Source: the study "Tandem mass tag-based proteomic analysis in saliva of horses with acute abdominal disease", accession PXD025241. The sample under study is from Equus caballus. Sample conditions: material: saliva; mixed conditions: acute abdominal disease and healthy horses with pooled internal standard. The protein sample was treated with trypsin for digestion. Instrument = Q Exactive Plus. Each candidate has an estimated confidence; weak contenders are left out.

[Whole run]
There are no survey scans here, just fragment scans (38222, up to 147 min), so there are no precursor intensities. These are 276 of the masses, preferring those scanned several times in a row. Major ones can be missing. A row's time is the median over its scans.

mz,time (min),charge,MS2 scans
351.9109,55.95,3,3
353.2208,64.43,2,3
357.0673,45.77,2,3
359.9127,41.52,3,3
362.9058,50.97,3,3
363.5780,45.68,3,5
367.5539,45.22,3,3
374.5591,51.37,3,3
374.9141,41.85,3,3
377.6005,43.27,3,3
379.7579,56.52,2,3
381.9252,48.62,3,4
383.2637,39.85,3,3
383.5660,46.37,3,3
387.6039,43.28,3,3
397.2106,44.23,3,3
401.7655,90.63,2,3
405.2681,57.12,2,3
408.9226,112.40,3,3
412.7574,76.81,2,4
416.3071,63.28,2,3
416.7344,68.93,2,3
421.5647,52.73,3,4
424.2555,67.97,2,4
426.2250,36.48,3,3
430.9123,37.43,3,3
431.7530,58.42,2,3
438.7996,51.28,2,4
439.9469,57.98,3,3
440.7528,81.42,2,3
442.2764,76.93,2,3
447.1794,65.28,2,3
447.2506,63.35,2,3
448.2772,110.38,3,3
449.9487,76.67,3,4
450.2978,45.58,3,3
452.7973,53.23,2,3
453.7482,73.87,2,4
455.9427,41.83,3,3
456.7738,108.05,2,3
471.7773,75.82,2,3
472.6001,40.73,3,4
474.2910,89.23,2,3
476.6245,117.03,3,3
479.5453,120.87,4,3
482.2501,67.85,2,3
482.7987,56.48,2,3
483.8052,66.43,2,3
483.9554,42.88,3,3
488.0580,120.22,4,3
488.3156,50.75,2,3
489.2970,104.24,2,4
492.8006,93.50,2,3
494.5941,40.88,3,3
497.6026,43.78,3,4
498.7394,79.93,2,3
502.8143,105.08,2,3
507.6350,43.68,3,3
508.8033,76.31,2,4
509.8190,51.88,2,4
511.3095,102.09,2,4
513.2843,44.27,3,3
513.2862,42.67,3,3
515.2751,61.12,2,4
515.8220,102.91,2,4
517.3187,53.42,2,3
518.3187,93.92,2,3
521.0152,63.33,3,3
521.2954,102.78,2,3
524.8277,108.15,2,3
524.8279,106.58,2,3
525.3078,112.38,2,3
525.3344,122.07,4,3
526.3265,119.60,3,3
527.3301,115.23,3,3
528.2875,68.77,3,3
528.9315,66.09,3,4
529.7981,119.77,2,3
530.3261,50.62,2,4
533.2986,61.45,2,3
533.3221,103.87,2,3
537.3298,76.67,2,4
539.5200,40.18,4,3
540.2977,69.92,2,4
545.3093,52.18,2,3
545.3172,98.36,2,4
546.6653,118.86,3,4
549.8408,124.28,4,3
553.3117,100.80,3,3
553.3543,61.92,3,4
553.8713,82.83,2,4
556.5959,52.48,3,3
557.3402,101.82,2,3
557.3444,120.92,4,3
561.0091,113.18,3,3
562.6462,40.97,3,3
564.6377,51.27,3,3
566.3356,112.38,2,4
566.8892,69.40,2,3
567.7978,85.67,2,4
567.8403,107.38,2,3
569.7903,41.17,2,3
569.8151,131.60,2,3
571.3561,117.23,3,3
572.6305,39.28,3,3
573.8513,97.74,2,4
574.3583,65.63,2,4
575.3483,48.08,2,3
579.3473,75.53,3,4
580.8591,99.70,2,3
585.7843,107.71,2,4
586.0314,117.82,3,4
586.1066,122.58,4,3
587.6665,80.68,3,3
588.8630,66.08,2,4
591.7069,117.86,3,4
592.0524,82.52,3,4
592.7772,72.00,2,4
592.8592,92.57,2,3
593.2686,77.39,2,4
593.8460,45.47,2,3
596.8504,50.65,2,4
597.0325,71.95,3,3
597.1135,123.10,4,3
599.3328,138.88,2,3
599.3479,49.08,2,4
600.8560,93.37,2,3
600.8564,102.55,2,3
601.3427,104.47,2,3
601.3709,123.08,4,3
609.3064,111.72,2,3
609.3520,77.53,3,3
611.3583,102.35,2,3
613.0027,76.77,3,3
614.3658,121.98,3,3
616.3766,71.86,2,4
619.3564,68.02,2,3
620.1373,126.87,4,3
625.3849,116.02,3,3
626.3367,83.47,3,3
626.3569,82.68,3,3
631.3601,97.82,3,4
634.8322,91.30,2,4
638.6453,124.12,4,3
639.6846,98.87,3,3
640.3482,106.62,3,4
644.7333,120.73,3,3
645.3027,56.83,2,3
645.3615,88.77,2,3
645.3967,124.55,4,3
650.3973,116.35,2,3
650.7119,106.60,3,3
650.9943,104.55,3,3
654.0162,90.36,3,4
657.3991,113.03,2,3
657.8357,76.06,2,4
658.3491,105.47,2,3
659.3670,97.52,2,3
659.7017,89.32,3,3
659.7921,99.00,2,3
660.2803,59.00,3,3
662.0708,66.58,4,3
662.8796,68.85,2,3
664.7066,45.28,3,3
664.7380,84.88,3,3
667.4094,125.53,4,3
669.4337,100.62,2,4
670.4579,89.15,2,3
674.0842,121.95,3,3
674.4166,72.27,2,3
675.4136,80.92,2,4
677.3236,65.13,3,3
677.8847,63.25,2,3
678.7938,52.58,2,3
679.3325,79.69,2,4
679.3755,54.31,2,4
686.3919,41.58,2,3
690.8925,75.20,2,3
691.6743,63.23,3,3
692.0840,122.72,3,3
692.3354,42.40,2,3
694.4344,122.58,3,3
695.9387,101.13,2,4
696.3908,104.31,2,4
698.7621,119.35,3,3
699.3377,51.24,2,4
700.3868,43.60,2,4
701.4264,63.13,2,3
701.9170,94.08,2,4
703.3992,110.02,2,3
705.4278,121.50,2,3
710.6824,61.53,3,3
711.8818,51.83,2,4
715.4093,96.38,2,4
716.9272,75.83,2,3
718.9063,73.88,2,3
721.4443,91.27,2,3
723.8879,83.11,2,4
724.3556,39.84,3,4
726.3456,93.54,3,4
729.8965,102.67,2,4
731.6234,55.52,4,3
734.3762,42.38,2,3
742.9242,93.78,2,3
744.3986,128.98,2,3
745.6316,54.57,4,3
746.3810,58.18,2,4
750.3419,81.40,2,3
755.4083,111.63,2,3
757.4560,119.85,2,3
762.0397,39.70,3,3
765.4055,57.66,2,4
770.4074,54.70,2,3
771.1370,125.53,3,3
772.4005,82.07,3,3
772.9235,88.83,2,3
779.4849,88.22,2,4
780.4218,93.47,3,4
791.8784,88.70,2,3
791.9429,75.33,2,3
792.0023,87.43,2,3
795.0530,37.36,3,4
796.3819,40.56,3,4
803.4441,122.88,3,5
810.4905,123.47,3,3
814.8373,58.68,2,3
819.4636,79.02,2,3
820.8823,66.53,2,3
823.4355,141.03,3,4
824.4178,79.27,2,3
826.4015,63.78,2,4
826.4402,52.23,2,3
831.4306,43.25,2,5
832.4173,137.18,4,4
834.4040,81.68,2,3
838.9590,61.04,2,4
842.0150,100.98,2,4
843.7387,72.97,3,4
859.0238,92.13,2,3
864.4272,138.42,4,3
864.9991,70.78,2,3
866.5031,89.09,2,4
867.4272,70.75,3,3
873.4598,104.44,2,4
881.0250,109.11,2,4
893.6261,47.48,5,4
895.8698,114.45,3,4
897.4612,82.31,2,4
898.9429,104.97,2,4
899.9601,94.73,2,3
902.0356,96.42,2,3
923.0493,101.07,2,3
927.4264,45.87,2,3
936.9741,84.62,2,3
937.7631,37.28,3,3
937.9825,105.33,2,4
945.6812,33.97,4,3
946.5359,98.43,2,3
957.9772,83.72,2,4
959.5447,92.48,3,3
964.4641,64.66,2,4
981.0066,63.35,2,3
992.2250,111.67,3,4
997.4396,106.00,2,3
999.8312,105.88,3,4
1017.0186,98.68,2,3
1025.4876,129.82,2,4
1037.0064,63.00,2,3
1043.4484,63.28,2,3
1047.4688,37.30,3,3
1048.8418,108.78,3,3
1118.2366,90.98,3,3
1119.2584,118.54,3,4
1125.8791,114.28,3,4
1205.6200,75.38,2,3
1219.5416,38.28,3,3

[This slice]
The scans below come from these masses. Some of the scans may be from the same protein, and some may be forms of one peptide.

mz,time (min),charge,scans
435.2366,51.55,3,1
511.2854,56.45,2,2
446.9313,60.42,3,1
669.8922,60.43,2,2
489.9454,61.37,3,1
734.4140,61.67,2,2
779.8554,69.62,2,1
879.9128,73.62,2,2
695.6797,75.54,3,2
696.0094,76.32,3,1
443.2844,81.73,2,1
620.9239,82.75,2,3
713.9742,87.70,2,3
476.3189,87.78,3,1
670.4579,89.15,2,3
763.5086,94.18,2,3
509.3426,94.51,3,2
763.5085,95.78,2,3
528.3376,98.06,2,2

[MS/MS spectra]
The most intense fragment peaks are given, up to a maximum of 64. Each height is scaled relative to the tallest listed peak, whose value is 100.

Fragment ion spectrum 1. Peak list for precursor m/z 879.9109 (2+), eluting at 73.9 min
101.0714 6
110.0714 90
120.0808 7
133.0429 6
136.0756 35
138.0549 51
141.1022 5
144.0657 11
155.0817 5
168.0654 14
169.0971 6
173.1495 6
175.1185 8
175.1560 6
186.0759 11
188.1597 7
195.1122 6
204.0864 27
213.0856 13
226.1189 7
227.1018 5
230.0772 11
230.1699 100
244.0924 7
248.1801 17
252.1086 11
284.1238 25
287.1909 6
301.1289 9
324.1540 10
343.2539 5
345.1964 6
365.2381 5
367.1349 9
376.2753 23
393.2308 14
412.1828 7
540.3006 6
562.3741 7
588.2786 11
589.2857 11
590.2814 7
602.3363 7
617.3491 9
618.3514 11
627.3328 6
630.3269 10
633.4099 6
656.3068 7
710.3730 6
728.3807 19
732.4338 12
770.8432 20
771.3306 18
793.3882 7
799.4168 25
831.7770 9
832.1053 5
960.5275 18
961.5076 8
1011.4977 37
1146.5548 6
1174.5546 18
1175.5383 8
Interpretation: [TMT6plex]-YFSTAPDYHNDVT
Estimated probability: 99%
Alternative assignments: none in contention
Assignments: 393.23 (b1+), 540.30 (b2+), 627.33 (b3+), 728.38 (b4+), 799.42 (b5+), 1011.50 (b7+), 1174.55 (b8+), 656.31 (b9++), 770.84 (b11++), 710.37 (b4-H2O+), 365.24 (a1+), 284.12 (internal-APD), 367.13 (internal-HND), 110.07 (immonium H), 120.08 (immonium F), 136.08 (immonium Y), 230.17 (cleaved tag)

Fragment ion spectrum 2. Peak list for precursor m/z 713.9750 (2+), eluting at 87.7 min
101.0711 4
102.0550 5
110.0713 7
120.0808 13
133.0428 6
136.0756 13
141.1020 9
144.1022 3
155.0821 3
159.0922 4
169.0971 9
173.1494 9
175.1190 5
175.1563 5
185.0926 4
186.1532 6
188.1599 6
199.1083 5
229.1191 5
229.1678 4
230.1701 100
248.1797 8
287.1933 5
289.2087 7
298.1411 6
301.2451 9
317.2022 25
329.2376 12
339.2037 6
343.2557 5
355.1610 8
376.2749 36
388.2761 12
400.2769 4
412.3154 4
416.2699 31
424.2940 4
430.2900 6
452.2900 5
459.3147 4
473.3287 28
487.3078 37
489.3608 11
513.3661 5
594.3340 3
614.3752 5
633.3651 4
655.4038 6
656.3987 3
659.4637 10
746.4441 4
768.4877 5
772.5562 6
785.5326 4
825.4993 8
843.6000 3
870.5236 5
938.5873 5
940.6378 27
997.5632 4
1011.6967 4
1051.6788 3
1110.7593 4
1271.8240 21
Interpretation: [TMT6plex]-SVAPALGLIK[TMT6plex]
Estimated probability: 99%
Alternative assignments: none in contention
Assignments: 376.27 (y1+), 489.36 (y2+), 659.46 (y4+), 772.56 (y5+), 843.60 (y6+), 940.64 (y7+), 1110.76 (y9+), 317.20 (b1+), 416.27 (b2+), 487.31 (b3+), 655.40 (b5+), 768.49 (b6+), 825.50 (b7+), 938.59 (b8+), 1051.68 (b9+), 289.21 (a1+), 388.28 (a2+), 459.31 (a3+), 339.20 (internal-VAPA), 452.29 (internal-PALGL), 230.17 (cleaved tag)

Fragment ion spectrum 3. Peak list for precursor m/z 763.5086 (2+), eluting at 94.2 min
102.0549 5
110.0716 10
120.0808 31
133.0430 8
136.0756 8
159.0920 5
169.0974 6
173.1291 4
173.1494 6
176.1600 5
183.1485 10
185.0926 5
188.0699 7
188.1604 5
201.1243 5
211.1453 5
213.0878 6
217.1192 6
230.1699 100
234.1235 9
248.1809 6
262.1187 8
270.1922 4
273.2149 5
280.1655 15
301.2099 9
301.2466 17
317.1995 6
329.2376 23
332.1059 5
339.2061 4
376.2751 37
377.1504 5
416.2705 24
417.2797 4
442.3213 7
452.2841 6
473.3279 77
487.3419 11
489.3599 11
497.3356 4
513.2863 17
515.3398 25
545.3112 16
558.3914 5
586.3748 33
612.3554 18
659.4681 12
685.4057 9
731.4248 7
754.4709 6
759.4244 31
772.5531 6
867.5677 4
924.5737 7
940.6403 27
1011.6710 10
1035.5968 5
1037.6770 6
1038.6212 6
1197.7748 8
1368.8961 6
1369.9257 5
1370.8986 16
Against scan 2, this peptide measures about 99.07 Da heavier. The peaks in common include scan 2's y1+, y2+, y4+, y5+ and y7+. Shifted by that mass: that scan's b1+ to 416.27 (b2+ here), b2+ to 515.34 (b3+ here), b3+ to 586.37 (b4+ here), b5+ to 754.47 (b6+ here), b7+ to 924.57 (b8+ here).
Interpretation: [TMT6plex]-VSVAPALGLIK[TMT6plex]
Estimated probability: 99%
Alternative assignments: none in contention
Assignments: 376.28 (y1+), 489.36 (y2+), 659.47 (y4+), 772.55 (y5+), 940.64 (y7+), 1011.67 (y8+), 1197.77 (y10+), 329.24 (b1+), 416.27 (b2+), 515.34 (b3+), 586.37 (b4+), 754.47 (b6+), 924.57 (b8+), 497.34 (b3-H2O+), 301.25 (a1+), 487.34 (a3+), 452.28 (internal-PALGL), 230.17 (cleaved tag)

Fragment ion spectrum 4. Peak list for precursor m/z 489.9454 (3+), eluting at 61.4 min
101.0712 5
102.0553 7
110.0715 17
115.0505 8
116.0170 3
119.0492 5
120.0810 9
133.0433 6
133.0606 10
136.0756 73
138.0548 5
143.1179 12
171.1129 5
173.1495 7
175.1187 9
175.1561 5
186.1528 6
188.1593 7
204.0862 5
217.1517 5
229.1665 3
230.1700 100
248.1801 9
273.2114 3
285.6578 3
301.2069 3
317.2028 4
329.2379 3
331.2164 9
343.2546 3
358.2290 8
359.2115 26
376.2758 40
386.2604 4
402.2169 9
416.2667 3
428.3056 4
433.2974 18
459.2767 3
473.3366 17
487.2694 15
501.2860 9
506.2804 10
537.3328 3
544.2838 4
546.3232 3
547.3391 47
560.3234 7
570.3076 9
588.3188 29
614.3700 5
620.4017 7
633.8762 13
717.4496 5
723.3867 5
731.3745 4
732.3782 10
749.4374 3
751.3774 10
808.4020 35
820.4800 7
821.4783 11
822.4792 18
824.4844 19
Interpretation: [TMT6plex]-EQTYGLGGGK[TMT6plex]
Estimated probability: 99%
Alternative assignments: none in contention
Assignments: 376.28 (y1+), 433.30 (y2+), 217.15 (y2++), 547.34 (y4+), 717.45 (y6+), 359.21 (b1+), 487.27 (b2+), 588.32 (b3+), 751.38 (b4+), 808.40 (b5+), 416.27 (y2-NH3+), 570.31 (b3-H2O+), 331.22 (a1+), 459.28 (a2+), 560.32 (a3+), 723.39 (a4+), 115.05 (internal-GG), 143.12 (internal-GL-CO), 171.11 (internal-GL), 101.07 (immonium Q), 102.06 (immonium E), 136.08 (immonium Y), 230.17 (cleaved tag)

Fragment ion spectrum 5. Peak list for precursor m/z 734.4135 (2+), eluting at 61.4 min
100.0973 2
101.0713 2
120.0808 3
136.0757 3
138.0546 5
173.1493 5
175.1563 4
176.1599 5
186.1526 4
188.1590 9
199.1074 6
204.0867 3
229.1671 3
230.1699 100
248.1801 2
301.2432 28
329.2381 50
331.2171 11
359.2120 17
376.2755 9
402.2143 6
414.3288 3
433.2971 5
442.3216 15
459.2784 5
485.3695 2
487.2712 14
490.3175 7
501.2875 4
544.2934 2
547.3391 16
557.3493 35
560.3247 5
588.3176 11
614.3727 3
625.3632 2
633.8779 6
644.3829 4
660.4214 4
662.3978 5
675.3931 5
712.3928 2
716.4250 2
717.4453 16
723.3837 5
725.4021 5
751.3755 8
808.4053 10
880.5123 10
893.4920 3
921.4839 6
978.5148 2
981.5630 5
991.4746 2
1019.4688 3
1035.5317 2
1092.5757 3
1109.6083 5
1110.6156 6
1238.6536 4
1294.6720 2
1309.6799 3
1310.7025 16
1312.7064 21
Same neutral mass as scan 4, in a different charge state and at about the same time. Recurring here: scan 4's b2+, b3+, b4+, b5+, y1+, y2+, y4+ and y6+.
Interpretation: [TMT6plex]-EQTYGLGGGK[TMT6plex]
Estimated probability: 99%
Alternative assignments: none in contention
Assignments: 376.28 (y1+), 433.30 (y2+), 490.32 (y3+), 547.34 (y4+), 660.42 (y5+), 717.45 (y6+), 880.51 (y7+), 981.56 (y8+), 1109.61 (y9+), 359.21 (b1+), 487.27 (b2+), 588.32 (b3+), 751.38 (b4+), 808.41 (b5+), 921.48 (b6+), 978.51 (b7+), 1035.53 (b8+), 1092.58 (y9-NH3+), 331.22 (a1+), 459.28 (a2+), 560.32 (a3+), 723.38 (a4+), 893.49 (a6+), 725.40 (precursor-H2O++), 101.07 (immonium Q), 136.08 (immonium Y), 230.17 (cleaved tag), 1110.62 (y9+ isotope)

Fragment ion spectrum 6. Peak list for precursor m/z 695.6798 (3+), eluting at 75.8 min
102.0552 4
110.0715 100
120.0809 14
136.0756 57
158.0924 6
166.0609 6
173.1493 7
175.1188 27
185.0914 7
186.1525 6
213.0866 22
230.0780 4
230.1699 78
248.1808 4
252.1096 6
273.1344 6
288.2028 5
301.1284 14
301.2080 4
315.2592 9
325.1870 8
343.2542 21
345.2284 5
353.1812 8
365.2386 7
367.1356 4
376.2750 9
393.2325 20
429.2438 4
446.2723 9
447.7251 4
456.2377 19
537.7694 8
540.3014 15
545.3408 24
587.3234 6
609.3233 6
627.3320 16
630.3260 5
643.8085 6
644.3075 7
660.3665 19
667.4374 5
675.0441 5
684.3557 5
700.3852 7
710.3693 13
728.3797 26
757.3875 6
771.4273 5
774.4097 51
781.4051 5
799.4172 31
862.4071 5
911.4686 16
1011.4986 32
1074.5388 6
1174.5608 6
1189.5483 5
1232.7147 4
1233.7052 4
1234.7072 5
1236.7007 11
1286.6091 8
Against scan 1, this peptide measures about 326.21 Da heavier. The peaks in common include scan 1's b1+, b2+, b3+, b4+, b5+, b7+ and b8+.
Interpretation: [TMT6plex]-YFSTAPDYHNDVTGIR
Estimated probability: 99%
Alternative assignments: none in contention
Assignments: 175.12 (y1+), 288.20 (y2+), 446.27 (y4+), 545.34 (y5+), 660.37 (y6+), 774.41 (y7+), 911.47 (y8+), 456.24 (y8++), 1074.54 (y9+), 537.77 (y9++), 1189.55 (y10+), 1286.61 (y11+), 643.81 (y11++), 393.23 (b1+), 540.30 (b2+), 627.33 (b3+), 728.38 (b4+), 799.42 (b5+), 1011.50 (b7+), 1174.56 (b8+), 158.09 (y1-NH3+), 429.24 (y4-NH3+), 757.39 (y7-NH3+), 447.73 (y8-NH3++), 609.32 (b3-H2O+), 710.37 (b4-H2O+), 781.41 (b5-H2O+), 365.24 (a1+), 700.39 (a4+), 771.43 (a5+), 185.09 (internal-PD-CO), 213.09 (internal-PD), 230.08 (internal-ND), 252.11 (internal-HN), 273.13 (internal-YH-CO), 301.13 (internal-YH), 367.14 (internal-HND), 110.07 (immonium H), 120.08 (immonium F), 136.08 (immonium Y), 230.17 (cleaved tag), 644.31 (y11++ isotope)

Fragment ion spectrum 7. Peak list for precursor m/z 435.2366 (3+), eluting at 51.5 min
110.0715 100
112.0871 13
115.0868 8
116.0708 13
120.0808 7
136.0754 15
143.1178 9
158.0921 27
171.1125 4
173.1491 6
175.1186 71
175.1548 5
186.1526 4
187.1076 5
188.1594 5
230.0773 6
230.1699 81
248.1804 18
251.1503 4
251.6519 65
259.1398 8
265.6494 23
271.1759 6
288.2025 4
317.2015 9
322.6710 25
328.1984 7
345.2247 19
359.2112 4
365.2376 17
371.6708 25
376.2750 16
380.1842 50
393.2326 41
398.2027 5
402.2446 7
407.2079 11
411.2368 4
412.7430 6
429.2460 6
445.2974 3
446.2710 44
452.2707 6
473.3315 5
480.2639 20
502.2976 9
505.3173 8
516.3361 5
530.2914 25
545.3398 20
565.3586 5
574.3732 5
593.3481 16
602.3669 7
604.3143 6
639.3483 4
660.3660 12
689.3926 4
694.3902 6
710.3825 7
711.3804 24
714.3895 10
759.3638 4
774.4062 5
Compared with scan 6, the neutral mass is about 781.33 Da lighter. The peaks in common include scan 6's b1+, y1+, y2+, y4+, y5+, y6+ and y7+.
Interpretation: [TMT6plex]-YHNDVTGIR
Estimated probability: 99%
Alternative assignments: none in contention
Assignments: 175.12 (y1+), 288.20 (y2+), 345.22 (y3+), 446.27 (y4+), 545.34 (y5+), 660.37 (y6+), 774.41 (y7+), 393.23 (b1+), 530.29 (b2+), 265.65 (b2++), 322.67 (b3++), 759.36 (b4+), 380.18 (b4++), 158.09 (y1-NH3+), 271.18 (y2-NH3+), 328.20 (y3-NH3+), 429.25 (y4-NH3+), 371.67 (b4-NH3++), 365.24 (a1+), 502.30 (a2+), 143.12 (internal-GI-CO), 171.11 (internal-GI), 230.08 (internal-ND), 110.07 (immonium H), 112.09 (immonium R-NH3), 136.08 (immonium Y), 230.17 (cleaved tag)

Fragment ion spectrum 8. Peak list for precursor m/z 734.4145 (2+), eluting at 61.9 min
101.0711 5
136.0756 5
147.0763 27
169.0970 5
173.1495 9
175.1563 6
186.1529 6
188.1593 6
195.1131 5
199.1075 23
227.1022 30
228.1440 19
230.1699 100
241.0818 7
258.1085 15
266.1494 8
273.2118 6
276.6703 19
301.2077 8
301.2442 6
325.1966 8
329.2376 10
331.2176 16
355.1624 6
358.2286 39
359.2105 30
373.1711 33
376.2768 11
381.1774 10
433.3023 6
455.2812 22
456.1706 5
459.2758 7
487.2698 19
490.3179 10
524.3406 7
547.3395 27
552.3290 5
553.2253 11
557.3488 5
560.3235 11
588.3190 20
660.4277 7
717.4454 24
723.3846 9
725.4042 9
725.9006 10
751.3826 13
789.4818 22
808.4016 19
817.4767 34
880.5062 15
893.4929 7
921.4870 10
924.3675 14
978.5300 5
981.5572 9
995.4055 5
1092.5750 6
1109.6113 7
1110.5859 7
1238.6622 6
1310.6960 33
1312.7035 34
Same neutral mass as scan 4, in a different charge state. The peaks in common include scan 4's b2+, b3+, b4+, b5+, y1+, y2+, y4+ and y6+.
Interpretation: [TMT6plex]-EQTYGLGGGK[TMT6plex]
Estimated probability: 99%
Alternative assignments: none in contention
Assignments: 376.28 (y1+), 433.30 (y2+), 490.32 (y3+), 547.34 (y4+), 660.43 (y5+), 717.45 (y6+), 880.51 (y7+), 981.56 (y8+), 1109.61 (y9+), 359.21 (b1+), 487.27 (b2+), 588.32 (b3+), 751.38 (b4+), 808.40 (b5+), 921.49 (b6+), 1092.58 (y9-NH3+), 331.22 (a1+), 459.28 (a2+), 560.32 (a3+), 723.38 (a4+), 893.49 (a6+), 725.40 (precursor-H2O++), 725.90 (precursor-NH3++), 101.07 (immonium Q), 136.08 (immonium Y), 230.17 (cleaved tag)

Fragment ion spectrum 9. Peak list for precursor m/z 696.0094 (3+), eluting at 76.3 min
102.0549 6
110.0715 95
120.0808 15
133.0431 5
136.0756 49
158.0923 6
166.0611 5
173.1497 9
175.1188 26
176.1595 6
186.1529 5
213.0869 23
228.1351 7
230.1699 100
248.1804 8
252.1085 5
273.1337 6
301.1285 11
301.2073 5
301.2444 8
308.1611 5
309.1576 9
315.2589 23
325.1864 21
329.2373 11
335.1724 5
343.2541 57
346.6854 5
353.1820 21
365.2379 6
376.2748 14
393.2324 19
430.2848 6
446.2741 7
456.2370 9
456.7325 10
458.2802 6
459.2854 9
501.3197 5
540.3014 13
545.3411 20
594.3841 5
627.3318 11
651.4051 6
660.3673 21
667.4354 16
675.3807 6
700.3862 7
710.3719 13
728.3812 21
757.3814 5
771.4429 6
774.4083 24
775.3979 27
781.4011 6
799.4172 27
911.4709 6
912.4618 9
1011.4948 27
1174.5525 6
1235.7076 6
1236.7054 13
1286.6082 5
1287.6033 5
Relative to scan 6, this peptide measures about 0.99 Da heavier. Recurring here: scan 6's b4+, b5+, b7+, b8+, y1+, y4+, y5+ and y6+. Shifted by that mass, divided by the ion's charge: that scan's y7+ to 775.40, y8+ to 912.46, y8++ to 456.73, y11+ to 1287.60.
Interpretation: [TMT6plex]-YFSTAPDYHN[Deamidated]DVTGIR
Estimated probability: 50%
Alternative assignments: [TMT6plex]-YFSTAPDYHNDVTGIR as its M+1 isotope - 40%
The extra dalton could be deamidation or an isotope peak.
Assignments, assuming the first: 175.12 (y1+), 446.27 (y4+), 545.34 (y5+), 660.37 (y6+), 775.40 (y7+), 912.46 (y8+), 456.73 (y8++), 1287.60 (y11+), 393.23 (b1+), 540.30 (b2+), 627.33 (b3+), 728.38 (b4+), 799.42 (b5+), 1011.49 (b7+), 1174.55 (b8+), 158.09 (y1-NH3+), 757.38 (y7-H2O+), 710.37 (b4-H2O+), 781.40 (b5-H2O+), 365.24 (a1+), 700.39 (a4+), 213.09 (internal-PD), 273.13 (internal-YH-CO), 301.13 (internal-YH), 110.07 (immonium H), 120.08 (immonium F), 136.08 (immonium Y), 230.17 (cleaved tag)

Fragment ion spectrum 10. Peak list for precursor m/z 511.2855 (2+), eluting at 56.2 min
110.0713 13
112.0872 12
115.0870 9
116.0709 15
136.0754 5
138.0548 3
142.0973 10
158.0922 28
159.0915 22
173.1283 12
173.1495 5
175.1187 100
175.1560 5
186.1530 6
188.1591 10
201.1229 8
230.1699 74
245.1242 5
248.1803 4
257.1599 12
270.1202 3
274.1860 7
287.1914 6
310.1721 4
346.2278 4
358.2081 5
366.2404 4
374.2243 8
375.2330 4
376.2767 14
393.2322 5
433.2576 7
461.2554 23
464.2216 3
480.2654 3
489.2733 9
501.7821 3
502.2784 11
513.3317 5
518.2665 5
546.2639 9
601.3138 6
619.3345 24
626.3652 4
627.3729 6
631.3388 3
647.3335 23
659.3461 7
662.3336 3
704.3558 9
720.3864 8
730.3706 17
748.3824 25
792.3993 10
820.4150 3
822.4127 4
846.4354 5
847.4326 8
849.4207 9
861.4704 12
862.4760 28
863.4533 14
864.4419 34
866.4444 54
Interpretation: [TMT6plex]-GSSWTVR
Estimated probability: 99%
Alternative assignments: none in contention
Assignments: 175.12 (y1+), 274.19 (y2+), 375.23 (y3+), 287.19 (b1+), 374.22 (b2+), 461.26 (b3+), 647.33 (b4+), 748.38 (b5+), 158.09 (y1-NH3+), 257.16 (y2-NH3+), 358.21 (y3-NH3+), 730.37 (b5-H2O+), 346.23 (a2+), 433.26 (a3+), 720.39 (a5+), 502.28 (precursor-H2O++), 112.09 (immonium R-NH3), 159.09 (immonium W), 230.17 (cleaved tag)

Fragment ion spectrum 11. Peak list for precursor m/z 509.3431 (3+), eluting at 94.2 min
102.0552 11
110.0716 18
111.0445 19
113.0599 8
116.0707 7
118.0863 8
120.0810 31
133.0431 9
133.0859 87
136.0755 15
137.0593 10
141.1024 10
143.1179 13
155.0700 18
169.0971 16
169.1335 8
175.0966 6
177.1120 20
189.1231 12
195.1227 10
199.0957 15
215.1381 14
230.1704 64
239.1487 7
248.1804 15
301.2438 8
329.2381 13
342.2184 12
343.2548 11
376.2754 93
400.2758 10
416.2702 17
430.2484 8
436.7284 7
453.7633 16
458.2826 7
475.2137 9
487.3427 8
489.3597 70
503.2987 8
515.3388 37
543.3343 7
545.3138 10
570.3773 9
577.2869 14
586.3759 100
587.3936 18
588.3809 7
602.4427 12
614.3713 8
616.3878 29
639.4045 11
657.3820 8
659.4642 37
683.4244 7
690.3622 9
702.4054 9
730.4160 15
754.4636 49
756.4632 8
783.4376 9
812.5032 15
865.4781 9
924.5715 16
Same neutral mass as scan 3, at another charge and at about the same time. Shared peaks include scan 3's b2+, b3+, b4+, b6+, b8+, y1+, y2+ and y4+.
Interpretation: [TMT6plex]-VSVAPALGLIK[TMT6plex]
Estimated probability: 99%
Alternative assignments: none in contention
Assignments: 376.28 (y1+), 489.36 (y2+), 602.44 (y3+), 659.46 (y4+), 329.24 (b1+), 416.27 (b2+), 515.34 (b3+), 586.38 (b4+), 683.42 (b5+), 754.46 (b6+), 924.57 (b8+), 301.24 (a1+), 487.34 (a3+), 230.17 (cleaved tag)

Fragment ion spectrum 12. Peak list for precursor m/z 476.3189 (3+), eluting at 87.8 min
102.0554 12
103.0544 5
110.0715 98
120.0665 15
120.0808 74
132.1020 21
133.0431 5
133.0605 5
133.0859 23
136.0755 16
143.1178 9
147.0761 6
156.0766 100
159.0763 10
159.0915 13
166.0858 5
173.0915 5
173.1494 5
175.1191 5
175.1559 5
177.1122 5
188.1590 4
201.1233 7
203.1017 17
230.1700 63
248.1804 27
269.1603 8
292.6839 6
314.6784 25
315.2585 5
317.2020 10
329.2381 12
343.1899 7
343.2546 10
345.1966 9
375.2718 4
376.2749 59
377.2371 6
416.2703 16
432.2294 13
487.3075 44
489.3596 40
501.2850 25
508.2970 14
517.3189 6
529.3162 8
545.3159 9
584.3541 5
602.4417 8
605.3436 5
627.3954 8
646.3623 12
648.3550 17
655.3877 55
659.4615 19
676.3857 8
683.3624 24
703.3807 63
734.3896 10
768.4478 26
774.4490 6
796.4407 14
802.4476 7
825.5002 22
The same neutral mass as scan 2, at another charge and at about the same time. Shared peaks include scan 2's b1+, b2+, b3+, b7+, y1+, y2+ and y4+.
Interpretation: [TMT6plex]-SVAPALGLIK[TMT6plex]
Estimated probability: 99%
Alternative assignments: none in contention
Assignments: 376.27 (y1+), 489.36 (y2+), 602.44 (y3+), 659.46 (y4+), 317.20 (b1+), 416.27 (b2+), 487.31 (b3+), 584.35 (b4+), 655.39 (b5+), 825.50 (b7+), 230.17 (cleaved tag)

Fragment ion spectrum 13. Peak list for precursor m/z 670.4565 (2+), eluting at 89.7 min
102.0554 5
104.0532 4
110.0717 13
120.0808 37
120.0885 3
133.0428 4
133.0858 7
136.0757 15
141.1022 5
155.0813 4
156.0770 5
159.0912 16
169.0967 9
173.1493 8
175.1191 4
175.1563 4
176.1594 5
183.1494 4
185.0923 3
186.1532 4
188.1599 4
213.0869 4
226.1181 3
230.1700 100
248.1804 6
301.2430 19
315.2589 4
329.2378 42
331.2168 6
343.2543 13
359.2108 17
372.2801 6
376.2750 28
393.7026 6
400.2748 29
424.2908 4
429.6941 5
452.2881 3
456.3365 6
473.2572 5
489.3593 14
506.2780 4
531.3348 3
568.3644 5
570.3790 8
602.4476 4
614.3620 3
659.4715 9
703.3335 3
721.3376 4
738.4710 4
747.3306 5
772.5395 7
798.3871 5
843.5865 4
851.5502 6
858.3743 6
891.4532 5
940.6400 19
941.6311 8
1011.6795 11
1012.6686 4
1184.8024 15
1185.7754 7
Relative to scan 12, the neutral mass is about 87.04 Da lighter. Shared peaks include that scan's y1+, y2+, y3+ and y4+. Moved by the same mass: that scan's b2+ to 329.24 (b1+ here), b3+ to 400.27 (b2+ here), b5+ to 568.36 (b4+ here), b7+ to 738.47 (b6+ here).
Interpretation: [TMT6plex]-VAPALGLIK[TMT6plex]
Estimated probability: 99%
Alternative assignments: none in contention
Assignments: 376.28 (y1+), 489.36 (y2+), 602.45 (y3+), 659.47 (y4+), 843.59 (y6+), 940.64 (y7+), 1011.68 (y8+), 329.24 (b1+), 400.27 (b2+), 568.36 (b4+), 738.47 (b6+), 851.55 (b7+), 301.24 (a1+), 372.28 (a2+), 452.29 (internal-PALGL), 230.17 (cleaved tag)

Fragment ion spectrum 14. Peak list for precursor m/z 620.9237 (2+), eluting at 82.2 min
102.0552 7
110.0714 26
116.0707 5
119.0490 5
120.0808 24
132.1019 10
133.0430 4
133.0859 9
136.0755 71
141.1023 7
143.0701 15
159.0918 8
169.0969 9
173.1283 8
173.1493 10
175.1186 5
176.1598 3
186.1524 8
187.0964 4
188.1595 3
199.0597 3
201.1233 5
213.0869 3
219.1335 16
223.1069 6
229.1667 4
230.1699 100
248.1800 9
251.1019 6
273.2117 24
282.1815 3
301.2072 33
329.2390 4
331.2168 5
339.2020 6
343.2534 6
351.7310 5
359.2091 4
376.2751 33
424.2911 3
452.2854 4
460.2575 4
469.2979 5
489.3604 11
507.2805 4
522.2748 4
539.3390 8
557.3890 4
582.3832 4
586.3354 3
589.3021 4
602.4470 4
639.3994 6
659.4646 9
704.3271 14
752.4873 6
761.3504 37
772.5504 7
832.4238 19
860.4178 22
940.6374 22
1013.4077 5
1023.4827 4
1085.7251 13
Against scan 13, the neutral mass is about 99.07 Da lighter. Recurring here: that scan's y1+, y2+, y3+, y4+ and y7+. Shifted by that mass: that scan's b2+ to 301.21 (b1+ here), b4+ to 469.30 (b3+ here), b6+ to 639.40 (b5+ here), b7+ to 752.49 (b6+ here).
Interpretation: [TMT6plex]-APALGLIK[TMT6plex]
Estimated probability: 99%
Alternative assignments: none in contention
Assignments: 376.28 (y1+), 489.36 (y2+), 602.45 (y3+), 659.46 (y4+), 772.55 (y5+), 940.64 (y7+), 301.21 (b1+), 469.30 (b3+), 582.38 (b4+), 639.40 (b5+), 752.49 (b6+), 273.21 (a1+), 282.18 (internal-PAL), 339.20 (internal-PALG), 452.29 (internal-PALGL), 230.17 (cleaved tag)

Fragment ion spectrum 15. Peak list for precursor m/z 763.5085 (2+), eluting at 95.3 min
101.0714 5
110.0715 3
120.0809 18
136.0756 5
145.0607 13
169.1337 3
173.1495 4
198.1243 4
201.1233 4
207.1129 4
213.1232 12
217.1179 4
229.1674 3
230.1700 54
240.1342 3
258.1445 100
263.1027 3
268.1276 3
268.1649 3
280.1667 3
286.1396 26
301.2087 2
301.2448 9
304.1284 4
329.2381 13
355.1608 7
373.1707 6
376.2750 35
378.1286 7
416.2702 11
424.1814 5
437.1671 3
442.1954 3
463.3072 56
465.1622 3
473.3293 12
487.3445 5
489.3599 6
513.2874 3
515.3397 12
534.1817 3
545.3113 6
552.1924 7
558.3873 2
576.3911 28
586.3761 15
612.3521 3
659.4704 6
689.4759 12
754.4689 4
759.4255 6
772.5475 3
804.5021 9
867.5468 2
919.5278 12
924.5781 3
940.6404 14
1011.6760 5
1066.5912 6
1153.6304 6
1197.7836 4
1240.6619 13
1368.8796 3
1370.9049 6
Same precursor as scan 3. Shared peaks include scan 3's b8+, y1+, y2+, y4+, y5+, y7+, y8+ and y10+.
Interpretation: [TMT6plex]-VSVAPALGLIK[TMT6plex]
Estimated probability: 99%
Alternative assignments: none in contention
Assignments: 376.28 (y1+), 489.36 (y2+), 659.47 (y4+), 772.55 (y5+), 940.64 (y7+), 1011.68 (y8+), 1197.78 (y10+), 329.24 (b1+), 416.27 (b2+), 515.34 (b3+), 586.38 (b4+), 754.47 (b6+), 867.55 (b7+), 924.58 (b8+), 301.24 (a1+), 487.34 (a3+), 240.13 (internal-APA), 258.14 (internal-SVA), 268.16 (internal-VAP), 230.17 (cleaved tag)

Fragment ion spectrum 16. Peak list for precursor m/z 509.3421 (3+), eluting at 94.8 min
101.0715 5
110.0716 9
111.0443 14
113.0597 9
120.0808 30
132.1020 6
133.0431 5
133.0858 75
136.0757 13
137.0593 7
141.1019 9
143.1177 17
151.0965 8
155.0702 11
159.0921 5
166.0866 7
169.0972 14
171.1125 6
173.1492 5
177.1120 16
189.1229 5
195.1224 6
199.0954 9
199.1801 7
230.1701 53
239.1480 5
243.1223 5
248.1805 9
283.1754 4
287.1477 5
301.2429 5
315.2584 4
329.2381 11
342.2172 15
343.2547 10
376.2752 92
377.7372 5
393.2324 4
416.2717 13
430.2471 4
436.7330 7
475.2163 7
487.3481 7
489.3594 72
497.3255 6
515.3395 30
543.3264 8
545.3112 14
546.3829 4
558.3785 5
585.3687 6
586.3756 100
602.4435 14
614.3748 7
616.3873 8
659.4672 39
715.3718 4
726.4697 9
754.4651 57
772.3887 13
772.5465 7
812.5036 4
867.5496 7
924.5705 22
Same neutral mass as scan 3, in a different charge state. Recurring here: scan 3's b3+, b4+, b6+, b8+, y1+, y2+, y4+ and y5+.
Interpretation: [TMT6plex]-VSVAPALGLIK[TMT6plex]
Estimated probability: 99%
Alternative assignments: none in contention
Assignments: 376.28 (y1+), 489.36 (y2+), 602.44 (y3+), 659.47 (y4+), 772.55 (y5+), 329.24 (b1+), 416.27 (b2+), 515.34 (b3+), 586.38 (b4+), 754.47 (b6+), 867.55 (b7+), 924.57 (b8+), 497.33 (b3-H2O+), 301.24 (a1+), 487.35 (a3+), 558.38 (a4+), 726.47 (a6+), 141.10 (internal-AP-CO), 143.12 (internal-VA-CO), 169.10 (internal-AP), 171.11 (internal-VA), 230.17 (cleaved tag)

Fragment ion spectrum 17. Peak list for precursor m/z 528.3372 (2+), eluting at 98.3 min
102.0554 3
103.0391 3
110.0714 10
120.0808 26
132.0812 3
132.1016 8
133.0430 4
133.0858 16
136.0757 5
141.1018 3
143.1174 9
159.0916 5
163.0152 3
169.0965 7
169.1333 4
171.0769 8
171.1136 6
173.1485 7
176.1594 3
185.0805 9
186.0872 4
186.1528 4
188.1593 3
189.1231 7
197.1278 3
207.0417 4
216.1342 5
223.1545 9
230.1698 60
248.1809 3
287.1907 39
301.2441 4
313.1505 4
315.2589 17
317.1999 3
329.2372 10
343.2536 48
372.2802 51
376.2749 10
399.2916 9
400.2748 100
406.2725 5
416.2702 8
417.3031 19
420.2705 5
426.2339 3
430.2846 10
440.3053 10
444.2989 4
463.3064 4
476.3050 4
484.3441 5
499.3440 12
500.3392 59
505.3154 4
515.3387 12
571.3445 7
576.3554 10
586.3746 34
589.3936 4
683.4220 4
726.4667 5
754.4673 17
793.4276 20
Compared with scan 15, this peptide measures about 470.34 Da lighter. Recurring here: scan 15's b1+, b2+, b3+, b4+ and b6+. Shifted by that mass: scan 15's y4+ to 189.12 (y2+ here).
Interpretation: [TMT6plex]-VSVAPALGL
Estimated probability: 90%
Alternative assignments: none in contention
Assignments: 132.10 (y1+), 189.12 (y2+), 329.24 (b1+), 416.27 (b2+), 515.34 (b3+), 586.37 (b4+), 683.42 (b5+), 754.47 (b6+), 171.11 (y2-H2O+), 301.24 (a1+), 726.47 (a6+), 230.17 (cleaved tag)

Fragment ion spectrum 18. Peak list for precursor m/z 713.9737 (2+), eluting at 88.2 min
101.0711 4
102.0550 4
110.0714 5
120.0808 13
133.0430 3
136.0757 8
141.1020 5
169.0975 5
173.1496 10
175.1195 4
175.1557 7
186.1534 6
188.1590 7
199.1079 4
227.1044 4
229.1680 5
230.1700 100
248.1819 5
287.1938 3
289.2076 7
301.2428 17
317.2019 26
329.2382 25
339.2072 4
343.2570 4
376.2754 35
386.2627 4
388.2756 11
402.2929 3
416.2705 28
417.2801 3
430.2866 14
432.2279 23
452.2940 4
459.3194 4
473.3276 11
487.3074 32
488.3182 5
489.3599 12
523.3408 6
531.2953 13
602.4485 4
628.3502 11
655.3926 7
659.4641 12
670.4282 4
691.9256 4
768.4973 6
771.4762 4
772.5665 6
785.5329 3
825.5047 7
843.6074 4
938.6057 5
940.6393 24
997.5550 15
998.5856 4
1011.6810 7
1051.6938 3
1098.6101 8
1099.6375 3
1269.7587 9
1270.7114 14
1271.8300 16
Same neutral mass as scan 12, in a different charge state and at about the same time. The peaks in common include scan 12's b2+, b3+, b5+, b7+, y1+, y2+, y3+ and y4+.
Interpretation: [TMT6plex]-SVAPALGLIK[TMT6plex]
Estimated probability: 99%
Alternative assignments: none in contention
Assignments: 376.28 (y1+), 489.36 (y2+), 602.45 (y3+), 659.46 (y4+), 940.64 (y7+), 1011.68 (y8+), 317.20 (b1+), 416.27 (b2+), 487.31 (b3+), 655.39 (b5+), 825.50 (b7+), 289.21 (a1+), 388.28 (a2+), 230.17 (cleaved tag)

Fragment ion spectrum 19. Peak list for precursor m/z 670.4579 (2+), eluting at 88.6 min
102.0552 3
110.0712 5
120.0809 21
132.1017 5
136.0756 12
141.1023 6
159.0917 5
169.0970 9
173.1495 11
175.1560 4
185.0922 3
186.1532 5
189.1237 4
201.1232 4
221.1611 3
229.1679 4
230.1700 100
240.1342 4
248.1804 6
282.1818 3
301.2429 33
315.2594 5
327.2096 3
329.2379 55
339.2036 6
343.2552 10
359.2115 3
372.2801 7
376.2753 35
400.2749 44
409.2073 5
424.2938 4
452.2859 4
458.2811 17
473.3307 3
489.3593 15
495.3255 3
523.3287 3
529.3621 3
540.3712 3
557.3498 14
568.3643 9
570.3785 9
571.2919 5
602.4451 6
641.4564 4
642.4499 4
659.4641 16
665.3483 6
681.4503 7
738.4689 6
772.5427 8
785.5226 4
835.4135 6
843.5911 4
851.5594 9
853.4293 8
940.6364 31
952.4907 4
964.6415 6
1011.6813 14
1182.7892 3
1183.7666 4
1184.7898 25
Same precursor as scan 13. Shared peaks include scan 13's b7+, y1+, y2+, y3+, y4+, y6+, y7+ and y8+.
Interpretation: [TMT6plex]-VAPALGLIK[TMT6plex]
Estimated probability: 99%
Alternative assignments: none in contention
Assignments: 376.28 (y1+), 489.36 (y2+), 602.45 (y3+), 659.46 (y4+), 772.54 (y5+), 843.59 (y6+), 940.64 (y7+), 1011.68 (y8+), 329.24 (b1+), 400.27 (b2+), 568.36 (b4+), 681.45 (b5+), 738.47 (b6+), 851.56 (b7+), 964.64 (b8+), 641.46 (y4-H2O+), 301.24 (a1+), 372.28 (a2+), 540.37 (a4+), 141.10 (internal-AP-CO), 169.10 (internal-AP), 240.13 (internal-APA), 282.18 (internal-PAL), 339.20 (internal-PALG), 452.29 (internal-PALGL), 230.17 (cleaved tag)

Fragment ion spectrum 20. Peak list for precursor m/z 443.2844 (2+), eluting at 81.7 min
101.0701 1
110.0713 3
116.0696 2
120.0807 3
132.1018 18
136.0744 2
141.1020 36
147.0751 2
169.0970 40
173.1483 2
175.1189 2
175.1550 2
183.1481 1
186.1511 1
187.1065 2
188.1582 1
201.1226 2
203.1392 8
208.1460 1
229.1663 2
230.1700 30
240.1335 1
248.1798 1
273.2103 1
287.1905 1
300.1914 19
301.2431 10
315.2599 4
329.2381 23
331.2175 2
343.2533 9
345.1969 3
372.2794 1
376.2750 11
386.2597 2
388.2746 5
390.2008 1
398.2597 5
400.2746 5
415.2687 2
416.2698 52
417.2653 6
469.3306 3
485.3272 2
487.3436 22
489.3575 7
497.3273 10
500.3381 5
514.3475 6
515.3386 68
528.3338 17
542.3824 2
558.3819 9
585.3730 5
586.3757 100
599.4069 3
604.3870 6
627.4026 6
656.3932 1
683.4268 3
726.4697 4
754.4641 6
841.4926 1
Against scan 17, this peptide measures about 170.11 Da lighter. The peaks in common include that scan's b1+, b2+, b3+, b4+, b5+, b6+ and y1+.
Interpretation: [TMT6plex]-VSVAPAL
Estimated probability: 98%
Alternative assignments: none in contention
Assignments: 132.10 (y1+), 203.14 (y2+), 300.19 (y3+), 329.24 (b1+), 416.27 (b2+), 515.34 (b3+), 586.38 (b4+), 683.43 (b5+), 754.46 (b6+), 398.26 (b2-H2O+), 497.33 (b3-H2O+), 301.24 (a1+), 388.27 (a2+), 487.34 (a3+), 558.38 (a4+), 726.47 (a6+), 141.10 (internal-AP-CO), 169.10 (internal-AP), 187.11 (internal-SV), 240.13 (internal-APA), 230.17 (cleaved tag)

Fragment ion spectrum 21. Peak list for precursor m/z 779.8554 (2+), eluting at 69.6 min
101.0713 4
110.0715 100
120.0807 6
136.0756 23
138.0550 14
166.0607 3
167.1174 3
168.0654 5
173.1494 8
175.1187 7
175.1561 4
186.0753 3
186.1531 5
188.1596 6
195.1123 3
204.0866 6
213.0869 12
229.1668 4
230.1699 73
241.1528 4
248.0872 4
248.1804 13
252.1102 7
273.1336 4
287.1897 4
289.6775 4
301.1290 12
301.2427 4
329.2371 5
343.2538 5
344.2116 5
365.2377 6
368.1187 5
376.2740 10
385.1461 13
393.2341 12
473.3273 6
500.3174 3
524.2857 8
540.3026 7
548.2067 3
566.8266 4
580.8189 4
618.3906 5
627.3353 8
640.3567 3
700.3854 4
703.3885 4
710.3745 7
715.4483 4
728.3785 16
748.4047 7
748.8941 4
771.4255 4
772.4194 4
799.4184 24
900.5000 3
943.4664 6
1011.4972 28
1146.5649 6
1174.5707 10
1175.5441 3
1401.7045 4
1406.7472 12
Relative to scan 1, this peptide measures about 200.11 Da lighter. The peaks in common include scan 1's b1+, b2+, b3+, b4+, b5+, b7+ and b8+.
Interpretation: [TMT6plex]-YFSTAPDYHND
Estimated probability: 99%
Alternative assignments: none in contention
Assignments: 248.09 (y2+), 385.15 (y3+), 548.21 (y4+), 393.23 (b1+), 540.30 (b2+), 627.34 (b3+), 728.38 (b4+), 799.42 (b5+), 1011.50 (b7+), 1174.57 (b8+), 368.12 (y3-NH3+), 710.37 (b4-H2O+), 365.24 (a1+), 700.39 (a4+), 771.43 (a5+), 1146.56 (a8+), 213.09 (internal-PD), 252.11 (internal-HN), 273.13 (internal-YH-CO), 301.13 (internal-YH), 110.07 (immonium H), 120.08 (immonium F), 136.08 (immonium Y), 230.17 (cleaved tag)

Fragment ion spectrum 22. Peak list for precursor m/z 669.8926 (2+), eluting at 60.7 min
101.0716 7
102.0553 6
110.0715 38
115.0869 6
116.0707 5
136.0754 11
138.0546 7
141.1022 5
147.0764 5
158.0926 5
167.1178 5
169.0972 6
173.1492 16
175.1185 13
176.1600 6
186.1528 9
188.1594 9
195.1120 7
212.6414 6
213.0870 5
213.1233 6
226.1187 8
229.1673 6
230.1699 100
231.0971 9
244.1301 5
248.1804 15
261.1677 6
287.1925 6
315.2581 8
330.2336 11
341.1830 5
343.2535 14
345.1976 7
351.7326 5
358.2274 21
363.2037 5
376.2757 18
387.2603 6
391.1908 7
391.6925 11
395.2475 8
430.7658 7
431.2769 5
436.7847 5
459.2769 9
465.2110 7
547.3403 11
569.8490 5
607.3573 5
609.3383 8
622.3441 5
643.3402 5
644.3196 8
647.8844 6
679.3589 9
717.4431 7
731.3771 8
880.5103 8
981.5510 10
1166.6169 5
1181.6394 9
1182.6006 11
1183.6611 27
Relative to scan 5, this peptide measures about 129.04 Da lighter. The peaks in common include that scan's y1+, y4+, y6+, y7+ and y8+. Shifted by that mass: that scan's b2+ to 358.23 (b1+ here), b3+ to 459.28 (b2+ here), b4+ to 622.34 (b3+ here), b5+ to 679.36 (b4+ here).
Interpretation: [TMT6plex]-QTYGLGGGK[TMT6plex]
Estimated probability: 99%
Alternative assignments: none in contention
Assignments: 376.28 (y1+), 547.34 (y4+), 717.44 (y6+), 880.51 (y7+), 981.55 (y8+), 358.23 (b1+), 459.28 (b2+), 622.34 (b3+), 679.36 (b4+), 330.23 (a1+), 431.28 (a2+), 101.07 (immonium Q), 136.08 (immonium Y), 230.17 (cleaved tag)

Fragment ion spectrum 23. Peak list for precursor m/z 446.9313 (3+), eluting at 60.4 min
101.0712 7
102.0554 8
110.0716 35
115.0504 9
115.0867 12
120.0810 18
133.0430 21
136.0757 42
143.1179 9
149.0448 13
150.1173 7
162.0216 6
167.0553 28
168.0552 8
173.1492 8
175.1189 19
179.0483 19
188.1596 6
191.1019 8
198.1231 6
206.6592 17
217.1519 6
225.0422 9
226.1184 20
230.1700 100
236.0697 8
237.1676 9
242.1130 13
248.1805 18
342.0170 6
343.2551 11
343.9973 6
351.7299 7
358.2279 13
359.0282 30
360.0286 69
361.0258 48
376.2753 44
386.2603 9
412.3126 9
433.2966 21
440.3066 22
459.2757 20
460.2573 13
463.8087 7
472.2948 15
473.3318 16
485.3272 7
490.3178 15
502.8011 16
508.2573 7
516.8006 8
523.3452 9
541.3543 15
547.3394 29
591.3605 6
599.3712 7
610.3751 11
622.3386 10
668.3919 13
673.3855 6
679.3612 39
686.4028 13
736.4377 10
The same neutral mass as scan 22, in a different charge state and at about the same time. The peaks in common include that scan's b1+, b2+, b3+, b4+, y1+ and y4+.
Interpretation: [TMT6plex]-QTYGLGGGK[TMT6plex]
Estimated probability: 99%
Alternative assignments: none in contention
Assignments: 376.28 (y1+), 433.30 (y2+), 217.15 (y2++), 490.32 (y3+), 547.34 (y4+), 358.23 (b1+), 459.28 (b2+), 622.34 (b3+), 679.36 (b4+), 101.07 (immonium Q), 136.08 (immonium Y), 230.17 (cleaved tag)

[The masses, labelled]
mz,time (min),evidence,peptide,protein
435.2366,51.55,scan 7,[TMT6plex]-YHNDVTGIR,Jacalin-type lectin domain-containing protein (A0A3Q2I8J7)
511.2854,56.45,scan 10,[TMT6plex]-GSSWTVR,Jacalin-type lectin domain-containing protein (A0A3Q2I8J7)
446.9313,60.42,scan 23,[TMT6plex]-QTYGLGGGK[TMT6plex],Jacalin-type lectin domain-containing protein (A0A3Q2I8J7)
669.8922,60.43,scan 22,[TMT6plex]-QTYGLGGGK[TMT6plex],Jacalin-type lectin domain-containing protein (A0A3Q2I8J7)
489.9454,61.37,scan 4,[TMT6plex]-EQTYGLGGGK[TMT6plex],Jacalin-type lectin domain-containing protein (A0A3Q2I8J7)
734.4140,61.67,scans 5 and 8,[TMT6plex]-EQTYGLGGGK[TMT6plex],Jacalin-type lectin domain-containing protein (A0A3Q2I8J7)
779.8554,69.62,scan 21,[TMT6plex]-YFSTAPDYHND,Jacalin-type lectin domain-containing protein (A0A3Q2I8J7)
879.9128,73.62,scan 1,[TMT6plex]-YFSTAPDYHNDVT,Jacalin-type lectin domain-containing protein (A0A3Q2I8J7)
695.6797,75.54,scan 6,[TMT6plex]-YFSTAPDYHNDVTGIR,Jacalin-type lectin domain-containing protein (A0A3Q2I8J7)
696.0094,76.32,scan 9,[TMT6plex]-YFSTAPDYHN[Deamidated]DVTGIR (uncertain),Jacalin-type lectin domain-containing protein (A0A3Q2I8J7)
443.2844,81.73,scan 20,[TMT6plex]-VSVAPAL,Jacalin-type lectin domain-containing protein (A0A3Q2I8J7)
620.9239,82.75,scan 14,[TMT6plex]-APALGLIK[TMT6plex],Jacalin-type lectin domain-containing protein (A0A3Q2I8J7)
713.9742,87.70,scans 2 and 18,[TMT6plex]-SVAPALGLIK[TMT6plex],Jacalin-type lectin domain-containing protein (A0A3Q2I8J7)
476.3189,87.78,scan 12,[TMT6plex]-SVAPALGLIK[TMT6plex],Jacalin-type lectin domain-containing protein (A0A3Q2I8J7)
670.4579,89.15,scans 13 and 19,[TMT6plex]-VAPALGLIK[TMT6plex],Jacalin-type lectin domain-containing protein (A0A3Q2I8J7)
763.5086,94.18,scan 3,[TMT6plex]-VSVAPALGLIK[TMT6plex],Jacalin-type lectin domain-containing protein (A0A3Q2I8J7)
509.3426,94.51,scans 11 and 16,[TMT6plex]-VSVAPALGLIK[TMT6plex],Jacalin-type lectin domain-containing protein (A0A3Q2I8J7)
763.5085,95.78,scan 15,[TMT6plex]-VSVAPALGLIK[TMT6plex],Jacalin-type lectin domain-containing protein (A0A3Q2I8J7)
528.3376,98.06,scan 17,[TMT6plex]-VSVAPALGL,Jacalin-type lectin domain-containing protein (A0A3Q2I8J7)

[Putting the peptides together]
- Scans 1, 2, 3, 4, 5, 6, 7, 8, 9, 10, 11, 12, 13, 14, 15, 16, 17, 18, 19, 20, 21, 22 and 23: 13 peptides of Jacalin-type lectin domain-containing protein (A0A3Q2I8J7). These scans cover residues 63-99 and 106-112 of its 216 residues.